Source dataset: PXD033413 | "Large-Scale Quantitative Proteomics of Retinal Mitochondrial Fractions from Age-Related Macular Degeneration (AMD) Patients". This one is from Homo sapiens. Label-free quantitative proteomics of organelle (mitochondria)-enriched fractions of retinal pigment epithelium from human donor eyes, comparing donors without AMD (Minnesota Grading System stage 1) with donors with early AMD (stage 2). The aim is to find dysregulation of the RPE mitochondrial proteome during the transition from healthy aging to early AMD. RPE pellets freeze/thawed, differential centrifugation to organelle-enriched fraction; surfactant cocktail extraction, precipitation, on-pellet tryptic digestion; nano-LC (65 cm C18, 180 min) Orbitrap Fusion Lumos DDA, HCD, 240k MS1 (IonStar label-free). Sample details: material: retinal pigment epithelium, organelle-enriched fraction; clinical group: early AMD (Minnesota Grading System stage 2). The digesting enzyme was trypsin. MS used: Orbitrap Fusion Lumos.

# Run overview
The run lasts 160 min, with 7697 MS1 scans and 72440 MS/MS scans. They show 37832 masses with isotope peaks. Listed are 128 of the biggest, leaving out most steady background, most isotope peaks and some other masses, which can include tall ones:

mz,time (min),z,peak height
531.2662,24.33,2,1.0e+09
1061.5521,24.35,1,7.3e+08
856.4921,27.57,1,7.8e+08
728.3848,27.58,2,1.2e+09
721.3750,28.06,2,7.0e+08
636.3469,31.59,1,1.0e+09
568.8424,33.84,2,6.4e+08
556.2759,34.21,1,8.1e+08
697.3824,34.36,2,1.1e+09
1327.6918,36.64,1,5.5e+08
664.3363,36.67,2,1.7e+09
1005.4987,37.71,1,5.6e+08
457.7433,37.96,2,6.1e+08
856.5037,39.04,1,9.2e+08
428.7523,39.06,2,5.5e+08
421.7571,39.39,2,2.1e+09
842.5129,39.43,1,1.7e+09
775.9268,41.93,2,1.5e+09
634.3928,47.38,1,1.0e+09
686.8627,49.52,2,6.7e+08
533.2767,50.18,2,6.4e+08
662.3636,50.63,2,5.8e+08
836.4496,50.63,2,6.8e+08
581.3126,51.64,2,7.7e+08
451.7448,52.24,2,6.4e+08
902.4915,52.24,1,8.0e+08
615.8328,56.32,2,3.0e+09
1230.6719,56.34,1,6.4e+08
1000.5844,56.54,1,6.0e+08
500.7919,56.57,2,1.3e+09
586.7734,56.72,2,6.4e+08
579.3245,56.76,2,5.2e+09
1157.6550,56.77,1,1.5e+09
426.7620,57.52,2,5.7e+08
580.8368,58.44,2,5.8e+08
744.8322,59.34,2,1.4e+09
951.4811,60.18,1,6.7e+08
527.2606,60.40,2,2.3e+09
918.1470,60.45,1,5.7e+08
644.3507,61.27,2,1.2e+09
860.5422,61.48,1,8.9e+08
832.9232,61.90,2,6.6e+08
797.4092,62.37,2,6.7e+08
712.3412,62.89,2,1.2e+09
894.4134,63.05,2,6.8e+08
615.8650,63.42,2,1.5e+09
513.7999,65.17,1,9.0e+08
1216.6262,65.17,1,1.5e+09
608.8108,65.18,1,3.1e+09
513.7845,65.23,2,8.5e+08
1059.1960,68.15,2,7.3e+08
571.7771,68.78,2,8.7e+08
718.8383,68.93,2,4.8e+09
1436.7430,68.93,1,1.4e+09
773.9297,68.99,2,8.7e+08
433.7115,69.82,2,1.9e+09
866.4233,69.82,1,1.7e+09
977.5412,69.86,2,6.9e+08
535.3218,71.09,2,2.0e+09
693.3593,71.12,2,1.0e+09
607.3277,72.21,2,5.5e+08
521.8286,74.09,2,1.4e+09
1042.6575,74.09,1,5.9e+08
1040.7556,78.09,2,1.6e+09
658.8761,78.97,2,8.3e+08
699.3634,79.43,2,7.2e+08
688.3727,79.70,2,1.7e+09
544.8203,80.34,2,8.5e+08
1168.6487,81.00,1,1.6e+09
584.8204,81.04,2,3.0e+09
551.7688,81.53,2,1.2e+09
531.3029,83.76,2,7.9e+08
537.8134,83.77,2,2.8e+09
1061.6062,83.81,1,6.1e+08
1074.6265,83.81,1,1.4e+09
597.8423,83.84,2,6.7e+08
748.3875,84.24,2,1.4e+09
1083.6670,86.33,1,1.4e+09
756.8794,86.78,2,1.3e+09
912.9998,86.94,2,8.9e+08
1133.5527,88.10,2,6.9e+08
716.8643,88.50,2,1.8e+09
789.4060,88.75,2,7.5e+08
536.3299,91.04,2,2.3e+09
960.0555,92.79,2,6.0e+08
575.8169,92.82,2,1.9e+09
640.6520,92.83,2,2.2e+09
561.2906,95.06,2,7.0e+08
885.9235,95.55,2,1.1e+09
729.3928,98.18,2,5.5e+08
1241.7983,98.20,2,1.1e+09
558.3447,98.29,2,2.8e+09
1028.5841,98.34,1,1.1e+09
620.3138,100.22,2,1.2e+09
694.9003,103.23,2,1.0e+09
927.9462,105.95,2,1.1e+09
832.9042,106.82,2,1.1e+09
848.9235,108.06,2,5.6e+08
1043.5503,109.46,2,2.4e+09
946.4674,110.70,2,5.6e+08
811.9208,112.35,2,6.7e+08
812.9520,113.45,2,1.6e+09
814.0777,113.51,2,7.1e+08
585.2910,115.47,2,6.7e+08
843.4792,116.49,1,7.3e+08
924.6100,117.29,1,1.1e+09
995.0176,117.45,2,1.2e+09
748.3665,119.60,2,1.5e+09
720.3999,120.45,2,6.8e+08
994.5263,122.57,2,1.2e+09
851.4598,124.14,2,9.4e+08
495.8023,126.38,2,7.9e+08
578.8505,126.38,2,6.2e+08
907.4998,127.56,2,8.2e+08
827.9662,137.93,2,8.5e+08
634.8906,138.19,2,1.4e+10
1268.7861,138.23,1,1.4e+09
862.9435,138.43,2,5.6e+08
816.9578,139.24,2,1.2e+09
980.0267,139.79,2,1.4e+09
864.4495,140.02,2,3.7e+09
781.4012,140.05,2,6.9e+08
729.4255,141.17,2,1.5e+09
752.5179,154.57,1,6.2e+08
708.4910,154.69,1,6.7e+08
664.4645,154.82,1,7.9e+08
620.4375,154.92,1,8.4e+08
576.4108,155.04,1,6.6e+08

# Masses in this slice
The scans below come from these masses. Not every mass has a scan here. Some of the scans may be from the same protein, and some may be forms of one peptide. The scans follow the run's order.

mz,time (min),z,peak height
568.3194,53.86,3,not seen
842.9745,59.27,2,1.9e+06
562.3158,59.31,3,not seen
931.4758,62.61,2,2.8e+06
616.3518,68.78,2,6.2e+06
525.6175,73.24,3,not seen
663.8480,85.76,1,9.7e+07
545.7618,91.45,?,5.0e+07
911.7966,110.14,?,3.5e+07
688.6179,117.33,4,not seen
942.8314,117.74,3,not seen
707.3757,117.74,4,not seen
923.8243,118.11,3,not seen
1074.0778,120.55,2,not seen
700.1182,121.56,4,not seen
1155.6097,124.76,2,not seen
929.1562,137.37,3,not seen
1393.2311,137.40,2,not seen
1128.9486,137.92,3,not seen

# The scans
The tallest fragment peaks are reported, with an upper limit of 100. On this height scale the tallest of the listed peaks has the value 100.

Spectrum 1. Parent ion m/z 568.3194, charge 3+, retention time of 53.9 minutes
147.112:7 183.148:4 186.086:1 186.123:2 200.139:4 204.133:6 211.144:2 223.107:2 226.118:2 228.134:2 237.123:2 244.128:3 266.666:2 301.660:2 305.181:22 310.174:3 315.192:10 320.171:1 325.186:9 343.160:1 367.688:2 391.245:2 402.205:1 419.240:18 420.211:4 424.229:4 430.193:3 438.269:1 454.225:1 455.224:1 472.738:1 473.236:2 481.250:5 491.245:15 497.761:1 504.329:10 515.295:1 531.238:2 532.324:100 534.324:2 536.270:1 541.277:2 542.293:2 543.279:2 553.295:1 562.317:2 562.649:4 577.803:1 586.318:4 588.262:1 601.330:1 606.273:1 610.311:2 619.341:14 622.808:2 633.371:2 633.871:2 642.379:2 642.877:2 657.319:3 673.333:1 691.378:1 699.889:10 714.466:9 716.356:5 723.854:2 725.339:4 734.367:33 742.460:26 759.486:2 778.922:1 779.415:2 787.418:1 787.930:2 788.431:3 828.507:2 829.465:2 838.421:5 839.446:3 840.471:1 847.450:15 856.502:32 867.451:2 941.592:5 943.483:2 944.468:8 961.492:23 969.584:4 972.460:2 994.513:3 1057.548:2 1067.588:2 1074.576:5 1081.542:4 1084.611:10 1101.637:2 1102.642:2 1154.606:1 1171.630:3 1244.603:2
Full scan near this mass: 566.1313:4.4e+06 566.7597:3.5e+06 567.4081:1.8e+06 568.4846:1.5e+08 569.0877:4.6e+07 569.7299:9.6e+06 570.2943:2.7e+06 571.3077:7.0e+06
What each peak is: 147.11 (y1 +K), 204.13 (y2 +G), 305.18 (y3 +T), 420.21 (y4 +D), 491.25 (y5 +A), 619.34 (y6 +K), 310.17 (y6^2), 734.37 (y7 +D), 367.69 (y7^2), 847.45 (y8 +I), 424.23 (y8^2), 961.49 (y9 +N), 481.25 (y9^2), 1074.58 (y10 +L), 1171.63 (y11 +P), 586.32 (y11^2), 320.17 (b2 +RY), 419.24 (b3 +V), 532.32 (b4 +L), 266.67 (b4^2), 315.19 (b5^2 +P), 742.46 (b6 +L), 856.50 (b7 +N), 969.58 (b8 +I), 1084.61 (b9 +D), 642.38 (b11^2 +KA), 699.89 (b12^2 +D), 778.92 (b14^2 +TG), 186.12 (y2-H2O), 473.24 (y5-H2O), 237.12 (y5-H2O^2), 601.33 (y6-H2O), 301.66 (y6-NH3^2), 716.36 (y7-H2O), 943.48 (y9-H2O), 944.47 (y9-NH3), 472.74 (y9-NH3^2), 1057.55 (y10-NH3), 1154.61 (y11-NH3), 577.80 (y11-NH3^2), 515.30 (b4-NH3), 1067.59 (b9-NH3), 633.37 (b11-H2O^2), 691.38 (b12-NH3^2), 391.25 (a3), 504.33 (a4), 714.47 (a6), 828.51 (a7), 941.59 (a8), 562.32 (prec-H2O^3), 562.65 (prec-NH3^3), 183.15 (LP-CO internal), 200.14 (KA internal), 211.14 (LP internal), 228.13 (LN internal), 244.13 (DK internal), 325.19 (PLN internal), 343.16 (NID internal), 430.19 (DKAD internal), 438.27 (LPLN internal), 553.30 (PLNID internal), 633.87 (b11-H2O^2 isotope), 642.88 (b11^2 isotope)
Top hit: RYVLPLNIDKADTGK [99%]
From: Retinoid isomerohydrolase (RPE65, Q16518)
Likely co-fragmented peptide: AGQTTYSGVIDC[Carbamidomethyl]FRK (3+, m/z 568.28): 610.31 (y4), 725.34 (y5), 838.42 (y6), 994.51 (y8), 1081.54 (y9), 1244.60 (y10)

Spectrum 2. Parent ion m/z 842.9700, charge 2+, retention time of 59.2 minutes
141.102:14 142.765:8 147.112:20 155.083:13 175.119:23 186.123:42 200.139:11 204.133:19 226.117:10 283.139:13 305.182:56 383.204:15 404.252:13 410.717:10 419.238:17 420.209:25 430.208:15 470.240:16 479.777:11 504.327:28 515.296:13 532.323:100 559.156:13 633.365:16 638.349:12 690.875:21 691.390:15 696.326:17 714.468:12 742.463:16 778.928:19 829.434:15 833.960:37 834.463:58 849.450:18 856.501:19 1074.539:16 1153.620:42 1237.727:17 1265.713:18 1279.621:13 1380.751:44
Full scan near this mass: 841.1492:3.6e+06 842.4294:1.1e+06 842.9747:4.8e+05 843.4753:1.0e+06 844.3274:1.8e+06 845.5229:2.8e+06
Relative to scan 1, this peptide measures about 18.01 Da lighter. Recurring here: that scan's b3, b4, b6, b7, y1, y2, y3 and y4. Shifted by that mass, divided by the ion's charge: scan 1's b11^2 to 633.37, b12^2 to 690.88, y8 to 829.43, y11 to 1153.62.
What each peak is: 147.11 (y1 +K), 204.13 (y2 +G), 305.18 (y3 +T), 420.21 (y4 +D), 829.43 (y8), 1153.62 (y11 +PLN), 419.24 (b3 +RYV), 532.32 (b4 +L), 742.46 (b6 +PL), 856.50 (b7 +N), 1265.71 (b11), 633.37 (b11^2), 1380.75 (b12 +D), 690.88 (b12^2), 186.12 (y2-H2O), 515.30 (b4-NH3), 504.33 (a4), 714.47 (a6), 833.96 (prec-H2O^2), 834.46 (prec-NH3^2), 200.14 (KA internal), 226.12 (D[Dehydrated]K internal)
Top hit: RYVLPLNID[Dehydrated]KADTGK [80%]; or something unlisted [20%]
From: Retinoid isomerohydrolase (RPE65, Q16518), if the peptide is right

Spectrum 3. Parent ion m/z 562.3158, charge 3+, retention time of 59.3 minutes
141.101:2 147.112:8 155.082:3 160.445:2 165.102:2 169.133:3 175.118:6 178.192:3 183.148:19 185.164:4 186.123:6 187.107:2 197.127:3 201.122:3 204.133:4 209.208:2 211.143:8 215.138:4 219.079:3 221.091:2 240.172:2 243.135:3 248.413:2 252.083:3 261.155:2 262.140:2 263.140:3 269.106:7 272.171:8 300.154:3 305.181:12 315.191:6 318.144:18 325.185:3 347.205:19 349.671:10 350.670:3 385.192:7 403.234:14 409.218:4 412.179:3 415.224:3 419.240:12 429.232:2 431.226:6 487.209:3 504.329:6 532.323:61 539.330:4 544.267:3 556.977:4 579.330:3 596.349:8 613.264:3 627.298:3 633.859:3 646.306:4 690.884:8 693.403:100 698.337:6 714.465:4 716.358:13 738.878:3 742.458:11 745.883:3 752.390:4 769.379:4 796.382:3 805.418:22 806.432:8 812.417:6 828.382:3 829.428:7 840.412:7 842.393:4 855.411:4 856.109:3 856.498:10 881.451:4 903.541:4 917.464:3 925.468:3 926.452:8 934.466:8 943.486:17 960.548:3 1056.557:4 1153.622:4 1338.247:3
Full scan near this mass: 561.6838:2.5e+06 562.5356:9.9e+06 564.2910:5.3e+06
What each peak is: 147.11 (y1 +K), 204.13 (y2 +G), 305.18 (y3 +T), 716.36 (y7), 829.43 (y8 +I), 415.22 (y8^2), 943.49 (y9 +N), 1056.56 (y10 +L), 1153.62 (y11 +P), 633.86 (y12^2 +L), 419.24 (b3 +RYV), 532.32 (b4 +L), 315.19 (b5^2 +P), 742.46 (b6 +L), 856.50 (b7 +N), 690.88 (b12^2), 186.12 (y2-H2O), 187.11 (y2-NH3), 698.34 (y7-H2O), 349.67 (y7-H2O^2), 812.42 (y8-NH3), 925.47 (y9-H2O), 926.45 (y9-NH3), 201.12 (b3-H2O^2), 504.33 (a4), 714.47 (a6), 325.19 (PLN internal), 412.18 (DKAD[Dehydrated] internal)
Top hit: RYVLPLNIDKAD[Dehydrated]TGK [50%]; or RYVLPLNID[Dehydrated]KADTGK [40%]
The doubt is over which residue is modified.
From: Retinoid isomerohydrolase (RPE65, Q16518)

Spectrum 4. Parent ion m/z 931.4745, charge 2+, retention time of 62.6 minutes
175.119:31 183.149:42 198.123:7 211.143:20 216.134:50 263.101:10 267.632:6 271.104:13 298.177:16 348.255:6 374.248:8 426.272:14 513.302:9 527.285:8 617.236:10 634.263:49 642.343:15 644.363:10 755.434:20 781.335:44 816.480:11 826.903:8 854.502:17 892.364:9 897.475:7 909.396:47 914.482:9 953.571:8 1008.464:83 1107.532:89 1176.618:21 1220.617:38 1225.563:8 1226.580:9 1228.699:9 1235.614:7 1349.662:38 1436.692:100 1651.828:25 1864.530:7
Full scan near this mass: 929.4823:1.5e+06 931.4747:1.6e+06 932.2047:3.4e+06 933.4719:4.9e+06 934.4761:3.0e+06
What each peak is: 175.12 (y1 +R), 634.26 (y5), 781.34 (y6 +F), 909.40 (y7 +Q), 1008.46 (y8 +V), 1107.53 (y9 +V), 1220.62 (y10 +I), 1349.66 (y11 +E), 1436.69 (y12 +S), 1651.83 (y14 +SK), 211.14 (b2 +PI), 298.18 (b3 +S), 426.27 (b4 +K), 513.30 (b5 +S), 642.34 (b6 +E), 755.43 (b7 +I), 854.50 (b8 +V), 953.57 (b9 +V), 1228.70 (b11 +QF), 617.24 (y5-NH3), 892.36 (y7-NH3), 183.15 (a2), 198.12 (SK-H2O internal), 216.13 (SK internal)
Top hit: PISKSEIVVQFPC[Carbamidomethyl]SDR [99%]
From: Retinoid isomerohydrolase (RPE65, Q16518)

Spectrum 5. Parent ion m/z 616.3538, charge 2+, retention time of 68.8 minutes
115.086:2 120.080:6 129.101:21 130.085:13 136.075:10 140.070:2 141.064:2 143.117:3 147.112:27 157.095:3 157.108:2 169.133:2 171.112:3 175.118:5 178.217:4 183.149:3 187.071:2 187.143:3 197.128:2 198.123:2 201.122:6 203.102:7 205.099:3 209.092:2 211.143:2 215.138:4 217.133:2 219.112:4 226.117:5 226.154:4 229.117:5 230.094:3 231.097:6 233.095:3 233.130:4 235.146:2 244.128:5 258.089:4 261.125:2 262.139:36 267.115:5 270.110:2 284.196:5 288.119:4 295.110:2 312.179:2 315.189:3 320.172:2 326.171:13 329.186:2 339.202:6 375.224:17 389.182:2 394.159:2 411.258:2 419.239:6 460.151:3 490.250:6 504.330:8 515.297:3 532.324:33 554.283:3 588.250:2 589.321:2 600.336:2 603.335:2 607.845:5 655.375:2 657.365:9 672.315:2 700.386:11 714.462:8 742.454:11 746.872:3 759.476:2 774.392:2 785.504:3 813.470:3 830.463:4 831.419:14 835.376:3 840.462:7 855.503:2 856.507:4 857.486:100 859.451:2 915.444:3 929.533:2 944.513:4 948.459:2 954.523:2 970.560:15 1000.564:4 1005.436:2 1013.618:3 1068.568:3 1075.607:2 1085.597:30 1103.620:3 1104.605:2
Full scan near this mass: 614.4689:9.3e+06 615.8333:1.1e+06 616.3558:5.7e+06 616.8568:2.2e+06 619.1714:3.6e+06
Relative to scan 1, the neutral mass is about 471.24 Da lighter. The peaks in common include that scan's b2, b3, b4, b5^2, b6 and y1. Moved by the same mass: that scan's y9 to 490.25 (y4 here), y10 to 603.34 (y5 here), y11 to 700.39 (y6 here).
What each peak is: 147.11 (y1 +K), 262.14 (y2 +D), 375.22 (y3 +I), 490.25 (y4 +N[Deamidated]), 603.34 (y5 +L), 700.39 (y6 +P), 813.47 (y7 +L), 1075.61 (y9 +YV), 320.17 (b2 +RY), 419.24 (b3 +V), 532.32 (b4 +L), 315.19 (b5^2 +P), 742.45 (b6 +L), 857.49 (b7 +N[Deamidated]), 970.56 (b8 +I), 1085.60 (b9 +D), 129.10 (y1-H2O), 130.09 (y1-NH3), 244.13 (y2-H2O), 515.30 (b4-NH3), 840.46 (b7-NH3), 1068.57 (b9-NH3), 504.33 (a4), 714.46 (a6), 607.85 (prec-NH3^2), 183.15 (LP-CO internal), 201.12 (LN[Deamidated]-CO internal), 211.14 (LP internal), 229.12 (LN[Deamidated] internal), 326.17 (PLN[Deamidated] internal), 554.28 (PLN[Deamidated]ID internal), 136.08 (immonium Y)
Top hit: RYVLPLN[Deamidated]IDK [99%]
From: Retinoid isomerohydrolase (RPE65, Q16518)

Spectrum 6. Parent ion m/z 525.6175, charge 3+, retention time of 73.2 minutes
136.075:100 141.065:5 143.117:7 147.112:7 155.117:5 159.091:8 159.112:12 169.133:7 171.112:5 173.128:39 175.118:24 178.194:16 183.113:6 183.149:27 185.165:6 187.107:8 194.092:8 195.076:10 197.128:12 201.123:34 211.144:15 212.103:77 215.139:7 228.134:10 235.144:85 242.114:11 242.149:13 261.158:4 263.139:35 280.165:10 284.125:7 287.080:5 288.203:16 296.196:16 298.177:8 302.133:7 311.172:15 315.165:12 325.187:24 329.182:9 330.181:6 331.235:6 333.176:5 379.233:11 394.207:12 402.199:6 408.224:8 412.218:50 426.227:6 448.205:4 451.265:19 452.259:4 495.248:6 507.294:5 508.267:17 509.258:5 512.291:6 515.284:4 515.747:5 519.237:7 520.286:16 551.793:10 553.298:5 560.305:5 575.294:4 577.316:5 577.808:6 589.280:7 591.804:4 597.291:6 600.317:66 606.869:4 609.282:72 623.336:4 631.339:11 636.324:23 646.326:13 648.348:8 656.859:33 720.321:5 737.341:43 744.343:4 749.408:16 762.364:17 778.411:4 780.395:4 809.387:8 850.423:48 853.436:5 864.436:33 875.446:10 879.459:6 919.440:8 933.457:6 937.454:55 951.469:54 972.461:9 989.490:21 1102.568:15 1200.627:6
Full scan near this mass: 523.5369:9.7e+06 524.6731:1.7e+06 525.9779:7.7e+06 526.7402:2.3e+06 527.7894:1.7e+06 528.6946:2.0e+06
What each peak is: 147.11 (y1 +K), 333.18 (y3 +T[Formyl]G), 448.21 (y4 +D), 519.24 (y5 +A), 762.36 (y7 +DK), 875.45 (y8 +I), 989.49 (y9 +N), 495.25 (y9^2), 1102.57 (y10 +L), 551.79 (y10^2), 600.32 (y11^2 +P), 656.86 (y12^2 +L), 263.14 (b2 +YV), 187.11 (y2-NH3), 315.17 (y3-H2O), 972.46 (y9-NH3), 591.80 (y11-NH3^2), 648.35 (y12-NH3^2), 235.14 (a2), 325.19 (PLN internal), 553.30 (PLNID internal), 136.08 (immonium Y)
Top hit: YVLPLNIDKADT[Formyl]GK [90%]
From: Retinoid isomerohydrolase (RPE65, Q16518)

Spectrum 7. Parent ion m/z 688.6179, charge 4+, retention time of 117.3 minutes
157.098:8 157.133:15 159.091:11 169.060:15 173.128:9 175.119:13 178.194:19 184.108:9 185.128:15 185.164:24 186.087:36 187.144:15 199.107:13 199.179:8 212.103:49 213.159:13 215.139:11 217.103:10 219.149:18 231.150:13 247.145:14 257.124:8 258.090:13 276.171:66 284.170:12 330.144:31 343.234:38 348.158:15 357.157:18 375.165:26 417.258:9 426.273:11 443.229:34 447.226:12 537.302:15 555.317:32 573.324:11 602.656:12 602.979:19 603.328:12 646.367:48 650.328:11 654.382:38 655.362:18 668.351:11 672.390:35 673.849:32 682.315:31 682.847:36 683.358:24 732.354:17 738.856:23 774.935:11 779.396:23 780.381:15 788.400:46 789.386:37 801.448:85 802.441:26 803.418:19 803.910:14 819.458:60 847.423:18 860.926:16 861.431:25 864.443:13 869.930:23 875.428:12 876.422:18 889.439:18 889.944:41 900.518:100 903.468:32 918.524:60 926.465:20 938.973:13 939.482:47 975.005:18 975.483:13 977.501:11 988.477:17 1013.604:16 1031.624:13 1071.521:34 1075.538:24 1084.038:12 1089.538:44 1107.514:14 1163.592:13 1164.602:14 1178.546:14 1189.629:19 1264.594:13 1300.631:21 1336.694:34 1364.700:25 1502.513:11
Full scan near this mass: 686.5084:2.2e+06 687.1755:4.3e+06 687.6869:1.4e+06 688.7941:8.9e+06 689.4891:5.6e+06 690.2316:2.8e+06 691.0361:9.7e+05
What each peak is: none made
Top hit: no confident match

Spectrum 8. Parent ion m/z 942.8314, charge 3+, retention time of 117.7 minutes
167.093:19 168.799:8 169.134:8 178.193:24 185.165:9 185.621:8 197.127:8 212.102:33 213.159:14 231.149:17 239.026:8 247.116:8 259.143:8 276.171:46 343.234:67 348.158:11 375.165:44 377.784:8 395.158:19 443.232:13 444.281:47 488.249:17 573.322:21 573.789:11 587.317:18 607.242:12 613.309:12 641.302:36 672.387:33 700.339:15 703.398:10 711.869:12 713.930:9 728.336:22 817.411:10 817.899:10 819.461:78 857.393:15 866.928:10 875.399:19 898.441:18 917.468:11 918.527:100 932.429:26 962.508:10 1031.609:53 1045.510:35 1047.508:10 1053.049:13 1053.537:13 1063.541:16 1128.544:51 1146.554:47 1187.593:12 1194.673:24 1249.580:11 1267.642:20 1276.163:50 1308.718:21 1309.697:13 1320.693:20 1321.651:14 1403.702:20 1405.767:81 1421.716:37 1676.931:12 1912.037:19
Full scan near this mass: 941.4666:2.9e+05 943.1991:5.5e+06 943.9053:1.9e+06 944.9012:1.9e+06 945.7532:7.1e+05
What each peak is: 343.23 (y3 +PVK), 444.28 (y4 +T), 573.32 (y5 +E), 672.39 (y6 +V), 819.46 (y7 +F), 918.53 (y8 +V), 1031.61 (y9 +I), 1194.67 (y10 +Y), 1308.72 (y11 +N), 1405.77 (y12 +P), 1676.93 (y15 +GLT), 1053.05 (y18^2 +H[Carbamidomethyl]SF), 1276.16 (y22^2), 276.17 (b2 +FK), 1421.72 (b12), 898.44 (b15^2 +PNY), 1267.64 (y22-NH3^2), 259.14 (b2-NH3), 443.23 (b4-NH3), 1403.70 (b12-H2O), 169.13 (PV-CO internal), 185.17 (IV-CO internal), 197.13 (PV internal), 212.10 (PN internal), 213.16 (IV internal), 375.17 (PNY internal), 488.25 (PNYI internal), 587.32 (PNYIV internal), 641.30 (PSYVH[Carbamidomethyl] internal), 728.34 (PSYVH[Carbamidomethyl]S internal)
Top hit: FKPSYVH[Carbamidomethyl]SFGLTPNYIVFVETPVK [70%]; or something unlisted [30%]
From: Retinoid isomerohydrolase (RPE65, Q16518), if the peptide is right

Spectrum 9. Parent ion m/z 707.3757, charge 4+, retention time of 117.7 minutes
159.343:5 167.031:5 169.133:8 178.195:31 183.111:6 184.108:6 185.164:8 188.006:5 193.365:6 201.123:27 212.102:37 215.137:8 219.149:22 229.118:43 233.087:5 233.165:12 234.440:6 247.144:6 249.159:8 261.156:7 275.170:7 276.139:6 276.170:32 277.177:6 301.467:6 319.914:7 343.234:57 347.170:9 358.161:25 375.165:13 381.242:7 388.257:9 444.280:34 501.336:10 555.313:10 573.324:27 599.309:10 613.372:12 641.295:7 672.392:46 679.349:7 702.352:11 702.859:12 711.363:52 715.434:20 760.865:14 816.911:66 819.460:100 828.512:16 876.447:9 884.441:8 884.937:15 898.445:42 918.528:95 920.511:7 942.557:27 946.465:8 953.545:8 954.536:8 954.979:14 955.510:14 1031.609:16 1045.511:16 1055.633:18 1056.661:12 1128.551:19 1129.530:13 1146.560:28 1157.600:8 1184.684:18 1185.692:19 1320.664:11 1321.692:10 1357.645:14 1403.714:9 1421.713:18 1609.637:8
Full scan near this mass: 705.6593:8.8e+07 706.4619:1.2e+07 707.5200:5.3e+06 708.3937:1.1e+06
What each peak is: 343.23 (y3 +PVK), 444.28 (y4 +T), 573.32 (y5 +E), 672.39 (y6 +V), 819.46 (y7 +F), 918.53 (y8 +V), 1031.61 (y9 +I), 276.17 (b2 +FK), 1320.66 (b11), 1421.71 (b12 +T), 711.36 (b12^2), 816.91 (b14^2 +PN), 898.45 (b15^2 +Y), 954.98 (b16^2 +I), 555.31 (y5-H2O), 1403.71 (b12-H2O), 702.35 (b12-H2O^2), 946.47 (b16-NH3^2), 184.11 (PN-CO internal), 201.12 (VE-CO internal), 212.10 (PN internal), 215.14 (LT internal), 219.15 (VF-CO internal), 229.12 (VE internal), 247.14 (VF internal), 375.17 (PNY internal), 702.86 (b12-H2O^2 isotope)
Top hit: FKPSYVH[Carbamidomethyl]SFGLTPNYIVFVETPVK [30%]; or something unlisted [70%]
From: Retinoid isomerohydrolase (RPE65, Q16518), if the peptide is right

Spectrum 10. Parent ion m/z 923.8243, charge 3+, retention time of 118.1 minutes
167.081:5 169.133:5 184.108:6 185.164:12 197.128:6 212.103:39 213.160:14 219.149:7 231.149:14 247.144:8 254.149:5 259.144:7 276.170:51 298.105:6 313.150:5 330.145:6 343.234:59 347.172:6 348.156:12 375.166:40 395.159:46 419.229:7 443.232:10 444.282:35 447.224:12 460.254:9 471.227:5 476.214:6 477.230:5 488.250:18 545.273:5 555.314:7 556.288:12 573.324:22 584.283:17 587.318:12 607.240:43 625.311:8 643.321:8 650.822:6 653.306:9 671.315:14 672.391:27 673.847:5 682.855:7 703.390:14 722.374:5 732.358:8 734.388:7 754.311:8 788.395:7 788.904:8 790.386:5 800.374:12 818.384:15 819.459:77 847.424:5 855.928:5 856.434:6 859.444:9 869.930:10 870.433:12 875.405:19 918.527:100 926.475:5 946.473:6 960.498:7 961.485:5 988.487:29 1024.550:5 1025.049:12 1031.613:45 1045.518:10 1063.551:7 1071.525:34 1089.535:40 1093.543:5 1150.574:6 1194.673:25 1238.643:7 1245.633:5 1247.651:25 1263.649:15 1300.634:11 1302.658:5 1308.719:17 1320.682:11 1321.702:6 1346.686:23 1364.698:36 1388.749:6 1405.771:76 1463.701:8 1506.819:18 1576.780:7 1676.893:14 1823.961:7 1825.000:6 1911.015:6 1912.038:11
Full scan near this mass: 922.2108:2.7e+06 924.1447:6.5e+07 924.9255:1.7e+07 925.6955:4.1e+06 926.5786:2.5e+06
What each peak is: 343.23 (y3 +PVK), 444.28 (y4 +T), 573.32 (y5 +E), 672.39 (y6 +V), 819.46 (y7 +F), 918.53 (y8 +V), 1031.61 (y9 +I), 1194.67 (y10 +Y), 1308.72 (y11 +N), 1405.77 (y12 +P), 703.39 (y12^2), 1506.82 (y13 +T), 1911.02 (y17), 1024.55 (y18^2 +H), 1247.65 (y22^2), 276.17 (b2 +FK), 460.25 (b4 +PS), 859.44 (b7 +YVH), 946.47 (b8 +S), 1093.54 (b9 +F), 1150.57 (b10 +G), 1263.65 (b11 +L), 1364.70 (b12 +T), 682.86 (b12^2), 788.40 (b14^2 +PN), 869.93 (b15^2 +Y), 926.48 (b16^2 +I), 555.31 (y5-H2O), 1388.75 (y12-NH3), 1238.64 (y22-H2O^2), 259.14 (b2-NH3), 443.23 (b4-NH3), 1245.63 (b11-H2O), 1346.69 (b12-H2O), 673.85 (b12-H2O^2), 169.13 (PV-CO internal), 184.11 (PN-CO internal), 185.16 (IV-CO internal), 197.13 (PV internal), 212.10 (PN internal), 213.16 (IV internal), 219.15 (VF-CO internal), 247.14 (VF internal), 313.15 (TPN internal), 330.15 (PSY-H2O internal), 348.16 (PSY internal), 375.17 (PNY internal), 419.23 (FGLT internal), 447.22 (PSYV internal), 476.21 (TPNY internal), 477.23 (FVET internal), 488.25 (PNYI internal), 584.28 (PSYVH internal), 587.32 (PNYIV internal), 671.32 (PSYVHS internal), 734.39 (PNYIVF internal), 788.90 (b14^2 isotope), 870.43 (b15^2 isotope), 1025.05 (y18^2 isotope)
Top hit: FKPSYVHSFGLTPNYIVFVETPVK [99%]
From: Retinoid isomerohydrolase (RPE65, Q16518)

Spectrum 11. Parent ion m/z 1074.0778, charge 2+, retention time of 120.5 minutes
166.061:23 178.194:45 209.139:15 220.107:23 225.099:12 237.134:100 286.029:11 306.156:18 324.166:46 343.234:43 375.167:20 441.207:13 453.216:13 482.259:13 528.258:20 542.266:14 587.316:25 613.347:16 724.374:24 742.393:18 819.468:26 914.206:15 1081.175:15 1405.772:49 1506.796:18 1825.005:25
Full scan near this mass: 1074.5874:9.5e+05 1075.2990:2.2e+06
Compared with scan 10, the neutral mass is about 622.31 Da lighter. Recurring here: scan 10's y3, y7, y12 and y13. Moved by the same mass: that scan's b7 to 237.13 (b2 here), b8 to 324.17 (b3 here), b10 to 528.26 (b5 here), b12 to 742.39 (b7 here).
What each peak is: 343.23 (y3 +PVK), 819.47 (y7), 1405.77 (y12), 1506.80 (y13 +T), 237.13 (b2 +VH), 324.17 (b3 +S), 528.26 (b5 +FG), 742.39 (b7 +LT), 306.16 (b3-H2O), 453.22 (b4-H2O), 724.37 (b7-H2O), 209.14 (a2), 225.10 (HS internal), 375.17 (PNY internal), 587.32 (PNYIV internal)
Top hit: VHSFGLTPNYIVFVETPVK [90%]
From: Retinoid isomerohydrolase (RPE65, Q16518)

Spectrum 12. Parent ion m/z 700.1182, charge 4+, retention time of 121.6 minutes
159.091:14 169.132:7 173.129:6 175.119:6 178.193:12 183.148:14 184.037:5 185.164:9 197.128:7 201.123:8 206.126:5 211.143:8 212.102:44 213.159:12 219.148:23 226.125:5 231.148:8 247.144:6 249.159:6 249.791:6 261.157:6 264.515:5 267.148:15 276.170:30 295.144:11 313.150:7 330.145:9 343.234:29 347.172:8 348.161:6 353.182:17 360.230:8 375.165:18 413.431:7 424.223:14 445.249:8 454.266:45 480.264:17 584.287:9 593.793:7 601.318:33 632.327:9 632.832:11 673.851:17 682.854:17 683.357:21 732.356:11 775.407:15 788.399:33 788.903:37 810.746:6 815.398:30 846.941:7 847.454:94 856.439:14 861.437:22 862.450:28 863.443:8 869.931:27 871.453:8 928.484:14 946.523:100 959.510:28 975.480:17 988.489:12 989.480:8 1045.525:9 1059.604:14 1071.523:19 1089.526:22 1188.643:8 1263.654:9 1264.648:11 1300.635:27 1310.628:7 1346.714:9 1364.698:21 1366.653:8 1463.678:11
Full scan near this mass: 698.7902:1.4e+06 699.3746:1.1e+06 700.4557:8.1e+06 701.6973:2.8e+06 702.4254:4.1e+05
What each peak is: 343.23 (y3 +PVK), 601.32 (y5 +ET[Formyl]), 847.45 (y7 +FV), 946.52 (y8 +V), 1059.60 (y9 +I), 276.17 (b2 +FK), 1263.65 (b11), 632.33 (b11^2), 1364.70 (b12 +T), 682.85 (b12^2), 788.40 (b14^2 +PN), 869.93 (b15^2 +Y), 454.27 (y4-H2O), 584.29 (y5-NH3), 683.36 (y6-NH3), 353.18 (b6-NH3^2), 673.85 (b12-H2O^2), 169.13 (PV-CO internal), 185.16 (IV-CO internal), 197.13 (PV internal), 212.10 (PN internal), 213.16 (IV internal), 219.15 (VF-CO internal), 247.14 (VF internal), 313.15 (TPN internal), 360.23 (IVF internal), 375.17 (PNY internal), 632.83 (b11^2 isotope), 788.90 (b14^2 isotope), 1264.65 (b11 isotope)
Top hit: FKPSYVHSFGLTPNYIVFVET[Formyl]PVK [40%]; or something unlisted [60%]
From: Retinoid isomerohydrolase (RPE65, Q16518), if the peptide is right

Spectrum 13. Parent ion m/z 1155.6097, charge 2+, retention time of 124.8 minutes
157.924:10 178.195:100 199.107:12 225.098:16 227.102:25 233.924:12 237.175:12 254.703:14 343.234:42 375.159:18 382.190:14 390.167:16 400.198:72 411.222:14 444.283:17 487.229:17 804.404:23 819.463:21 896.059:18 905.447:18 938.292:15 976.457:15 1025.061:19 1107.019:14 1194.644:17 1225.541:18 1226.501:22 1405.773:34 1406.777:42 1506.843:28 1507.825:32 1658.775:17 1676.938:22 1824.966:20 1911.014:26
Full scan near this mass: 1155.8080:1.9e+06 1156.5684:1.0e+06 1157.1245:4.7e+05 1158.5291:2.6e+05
Against scan 11, this peptide measures about 163.06 Da heavier. The peaks in common include scan 11's y3, y7 and y12. Shifted by that mass: scan 11's b2 to 400.20 (b3 here), b3 to 487.23 (b4 here), b7 to 905.45 (b8 here).
What each peak is: 343.23 (y3 +PVK), 444.28 (y4 +T), 819.46 (y7 +FVE), 1405.77 (y12), 1506.84 (y13 +T), 1676.94 (y15 +GL), 1911.01 (y17 +SF), 400.20 (b3 +YVH), 487.23 (b4 +S), 804.40 (b7 +FGL), 905.45 (b8 +T), 382.19 (b3-H2O), 199.11 (TP internal), 225.10 (HS internal), 1406.78 (y12 isotope)
Top hit: YVHSFGLTPNYIVFVETPVK [90%]
From: Retinoid isomerohydrolase (RPE65, Q16518)

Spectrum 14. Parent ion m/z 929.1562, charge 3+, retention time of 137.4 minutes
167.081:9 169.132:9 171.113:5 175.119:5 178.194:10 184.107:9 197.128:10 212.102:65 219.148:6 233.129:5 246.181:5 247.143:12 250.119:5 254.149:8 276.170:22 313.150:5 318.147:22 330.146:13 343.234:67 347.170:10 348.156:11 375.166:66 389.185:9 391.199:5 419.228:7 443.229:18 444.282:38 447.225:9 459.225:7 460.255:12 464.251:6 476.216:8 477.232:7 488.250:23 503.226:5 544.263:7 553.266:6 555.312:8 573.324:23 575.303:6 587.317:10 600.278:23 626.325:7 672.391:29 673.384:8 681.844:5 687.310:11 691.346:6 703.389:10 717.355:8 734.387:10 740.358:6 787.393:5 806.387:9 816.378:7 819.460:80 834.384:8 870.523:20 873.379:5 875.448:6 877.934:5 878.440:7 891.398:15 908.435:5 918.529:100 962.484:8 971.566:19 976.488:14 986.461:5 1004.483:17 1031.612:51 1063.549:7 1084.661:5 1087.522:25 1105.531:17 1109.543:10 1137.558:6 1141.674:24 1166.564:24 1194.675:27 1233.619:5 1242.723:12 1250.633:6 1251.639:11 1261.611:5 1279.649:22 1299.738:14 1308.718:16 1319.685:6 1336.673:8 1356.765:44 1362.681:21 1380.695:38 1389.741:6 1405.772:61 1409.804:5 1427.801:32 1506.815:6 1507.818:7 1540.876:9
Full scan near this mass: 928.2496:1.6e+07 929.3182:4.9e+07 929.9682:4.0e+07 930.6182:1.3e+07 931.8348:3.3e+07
Relative to scan 10, the neutral mass is about 16.00 Da heavier. Recurring here: that scan's y7, y8, y9, y10, y11, y12, y12^2 and y13. Moved by the same mass: scan 10's b7 to 875.45, b9 to 1109.54, b10 to 1166.56, b11 to 1279.65, b12 to 1380.70.
What each peak is: 246.18 (y2 +VK), 343.23 (y3 +P), 444.28 (y4 +T), 573.32 (y5 +E), 672.39 (y6 +V), 819.46 (y7 +F), 918.53 (y8 +V), 1031.61 (y9 +I), 1194.68 (y10 +Y), 1308.72 (y11 +N), 1405.77 (y12 +P), 703.39 (y12^2), 1506.82 (y13 +T), 276.17 (b2 +FK), 460.26 (b4 +PS), 875.45 (b7 +YVH[Oxidation]), 1109.54 (b9 +SF), 1166.56 (b10 +G), 1279.65 (b11 +L), 1380.70 (b12 +T), 877.93 (b15^2 +PNY), 555.31 (y5-H2O), 443.23 (b4-NH3), 1362.68 (b12-H2O), 681.84 (b12-H2O^2), 787.39 (b14-H2O^2), 169.13 (PV-CO internal), 171.11 (GL internal), 184.11 (PN-CO internal), 197.13 (PV internal), 212.10 (PN internal), 219.15 (VF-CO internal), 247.14 (VF internal), 313.15 (TPN internal), 330.15 (PSY-H2O internal), 348.16 (PSY internal), 375.17 (PNY internal), 391.20 (NYI internal), 419.23 (FGLT internal), 447.23 (PSYV internal), 476.22 (TPNY internal), 477.23 (FVET internal), 488.25 (PNYI internal), 503.23 (SYVH[Oxidation] internal), 587.32 (PNYIV internal), 600.28 (PSYVH[Oxidation] internal), 687.31 (PSYVH[Oxidation]S internal), 734.39 (PNYIVF internal), 878.44 (b15^2 isotope), 1507.82 (y13 isotope)
Top hit: FKPSYVH[Oxidation]SFGLTPNYIVFVETPVK [60%]; or FKP[Oxidation]SYVHSFGLTPNYIVFVETPVK [10%]; or something unlisted [30%]
The doubt is over which residue is modified.
From: Retinoid isomerohydrolase (RPE65, Q16518), if the peptide is right

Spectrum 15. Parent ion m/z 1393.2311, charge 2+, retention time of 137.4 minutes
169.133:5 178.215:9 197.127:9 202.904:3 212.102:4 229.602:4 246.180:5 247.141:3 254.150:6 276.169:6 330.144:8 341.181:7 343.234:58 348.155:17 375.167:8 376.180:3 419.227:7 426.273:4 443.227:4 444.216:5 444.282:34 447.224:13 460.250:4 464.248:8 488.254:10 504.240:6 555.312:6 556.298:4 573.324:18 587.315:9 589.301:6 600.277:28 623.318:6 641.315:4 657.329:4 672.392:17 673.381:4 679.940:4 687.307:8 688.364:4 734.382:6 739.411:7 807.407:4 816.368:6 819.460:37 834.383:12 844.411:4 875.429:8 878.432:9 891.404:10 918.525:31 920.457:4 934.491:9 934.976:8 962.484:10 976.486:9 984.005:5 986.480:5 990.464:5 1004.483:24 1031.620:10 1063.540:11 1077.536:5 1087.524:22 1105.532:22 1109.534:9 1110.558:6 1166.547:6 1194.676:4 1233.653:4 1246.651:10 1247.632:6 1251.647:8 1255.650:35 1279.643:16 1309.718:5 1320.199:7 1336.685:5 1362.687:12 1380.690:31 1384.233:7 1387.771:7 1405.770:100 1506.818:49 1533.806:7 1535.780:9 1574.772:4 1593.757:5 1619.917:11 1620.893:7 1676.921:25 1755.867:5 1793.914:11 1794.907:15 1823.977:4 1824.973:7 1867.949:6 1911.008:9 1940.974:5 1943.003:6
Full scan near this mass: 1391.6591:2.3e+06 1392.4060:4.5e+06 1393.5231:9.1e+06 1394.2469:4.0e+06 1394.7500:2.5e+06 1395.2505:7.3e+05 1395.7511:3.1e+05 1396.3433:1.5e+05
Compared with scan 10, this peptide measures about 16.00 Da heavier. Recurring here: scan 10's y6, y7, y8, y9, y10, y12, y13 and y17. Moved by the same mass: scan 10's b7 to 875.43, b8 to 962.48, b9 to 1109.53, b10 to 1166.55, b11 to 1279.64.
What each peak is: 246.18 (y2 +VK), 343.23 (y3 +P), 444.28 (y4 +T), 573.32 (y5 +E), 672.39 (y6 +V), 819.46 (y7 +F), 918.53 (y8 +V), 1031.62 (y9 +I), 1194.68 (y10 +Y), 1405.77 (y12 +PN), 1506.82 (y13 +T), 1619.92 (y14 +L), 1676.92 (y15 +G), 1823.98 (y16 +F), 1911.01 (y17 +S), 1255.65 (y22^2), 276.17 (b2 +FK), 460.25 (b4 +PS), 623.32 (b5 +Y), 875.43 (b7 +VH[Oxidation]), 962.48 (b8 +S), 1109.53 (b9 +F), 1166.55 (b10 +G), 1279.64 (b11 +L), 1380.69 (b12 +T), 1867.95 (b16), 984.01 (b17^2 +V), 1320.20 (b23^2), 426.27 (y4-H2O), 555.31 (y5-H2O), 556.30 (y5-NH3), 1387.77 (y12-H2O), 1246.65 (y22-H2O^2), 443.23 (b4-NH3), 1362.69 (b12-H2O), 1574.77 (b14-NH3), 1251.65 (a11), 1384.23 (prec-H2O^2), 169.13 (PV-CO internal), 197.13 (PV internal), 212.10 (PN internal), 330.14 (PSY-H2O internal), 348.16 (PSY internal), 375.17 (PNY internal), 419.23 (FGLT internal), 447.22 (PSYV internal), 587.32 (PNYIV internal), 600.28 (PSYVH[Oxidation] internal), 687.31 (PSYVH[Oxidation]S internal), 734.38 (PNYIVF internal), 1824.97 (y16 isotope)
Top hit: FKPSYVH[Oxidation]SFGLTPNYIVFVETPVK [70%]; or something unlisted [30%]
From: Retinoid isomerohydrolase (RPE65, Q16518), if the peptide is right

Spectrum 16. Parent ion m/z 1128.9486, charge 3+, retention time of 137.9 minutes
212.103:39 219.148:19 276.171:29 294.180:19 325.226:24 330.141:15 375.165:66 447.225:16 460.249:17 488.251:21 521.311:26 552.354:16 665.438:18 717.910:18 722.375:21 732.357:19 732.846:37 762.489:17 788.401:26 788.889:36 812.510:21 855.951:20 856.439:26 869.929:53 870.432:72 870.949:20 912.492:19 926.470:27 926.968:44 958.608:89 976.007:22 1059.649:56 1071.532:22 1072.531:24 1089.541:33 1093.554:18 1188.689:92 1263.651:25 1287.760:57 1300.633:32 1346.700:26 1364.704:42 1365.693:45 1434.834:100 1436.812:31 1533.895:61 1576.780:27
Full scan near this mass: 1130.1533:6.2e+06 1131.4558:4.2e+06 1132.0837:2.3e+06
Relative to scan 10, the neutral mass is about 615.37 Da heavier. Recurring here: that scan's b2, b4, b9, b11, b12, b14^2, b15^2 and b16^2. Shifted by that mass: that scan's y3 to 958.61 (y8 here), y4 to 1059.65 (y9 here), y5 to 1188.69 (y10 here), y6 to 1287.76 (y11 here), y7 to 1434.83 (y12 here).
What each peak is: 294.18 (y2 +FK), 521.31 (y4 +NL), 762.49 (y6 +KI), 958.61 (y8 +PV), 1059.65 (y9 +T), 1188.69 (y10 +E), 1287.76 (y11 +V), 1434.83 (y12 +F), 717.91 (y12^2), 1533.90 (y13 +V), 276.17 (b2 +FK), 460.25 (b4 +PS), 722.38 (b6 +YV), 1093.55 (b9 +HSF), 1263.65 (b11 +GL), 1364.70 (b12 +T), 788.40 (b14^2 +PN), 869.93 (b15^2 +Y), 926.47 (b16^2 +I), 976.01 (b17^2 +V), 1346.70 (b12-H2O), 212.10 (PN internal), 375.17 (PNY internal), 447.23 (PSYV internal), 488.25 (PNYI internal), 665.44 (PVKINL internal), 870.43 (b15^2 isotope), 926.97 (b16^2 isotope)
Top hit: FKPSYVHSFGLTPNYIVFVETPVKINLFK [99%]
From: Retinoid isomerohydrolase (RPE65, Q16518)

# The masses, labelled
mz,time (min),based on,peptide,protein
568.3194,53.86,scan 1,RYVLPLNIDKADTGK,RPE65
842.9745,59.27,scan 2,RYVLPLNID[Dehydrated]KADTGK (uncertain),"RPE65, if the peptide is right"
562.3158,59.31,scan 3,RYVLPLNIDKAD[Dehydrated]TGK (site uncertain),RPE65
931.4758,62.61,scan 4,PISKSEIVVQFPC[Carbamidomethyl]SDR,RPE65
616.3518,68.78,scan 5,RYVLPLN[Deamidated]IDK,RPE65
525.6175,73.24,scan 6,YVLPLNIDKADT[Formyl]GK,RPE65
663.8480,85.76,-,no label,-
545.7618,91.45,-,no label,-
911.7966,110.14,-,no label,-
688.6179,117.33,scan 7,no label,-
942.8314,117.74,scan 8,FKPSYVH[Carbamidomethyl]SFGLTPNYIVFVETPVK (uncertain),"RPE65, if the peptide is right"
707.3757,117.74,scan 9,FKPSYVH[Carbamidomethyl]SFGLTPNYIVFVETPVK (only a guess),"RPE65, if the peptide is right"
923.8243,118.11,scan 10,FKPSYVHSFGLTPNYIVFVETPVK,RPE65
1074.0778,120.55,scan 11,VHSFGLTPNYIVFVETPVK,RPE65
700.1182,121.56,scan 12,FKPSYVHSFGLTPNYIVFVET[Formyl]PVK (only a guess),"RPE65, if the peptide is right"
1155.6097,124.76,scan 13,YVHSFGLTPNYIVFVETPVK,RPE65
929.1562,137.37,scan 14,FKPSYVH[Oxidation]SFGLTPNYIVFVETPVK (uncertain),"RPE65, if the peptide is right"
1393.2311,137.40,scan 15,FKPSYVH[Oxidation]SFGLTPNYIVFVETPVK (uncertain),"RPE65, if the peptide is right"
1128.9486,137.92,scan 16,FKPSYVHSFGLTPNYIVFVETPVKINLFK,RPE65

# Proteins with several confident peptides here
- Scans 1, 3, 4, 5, 6, 10, 11, 13 and 16: 8 peptides of Retinoid isomerohydrolase (RPE65, Q16518). These scans cover residues 219-263 and 367-381 of its 533 residues. Scans 2, 8, 9, 12, 14 and 15 may belong here too.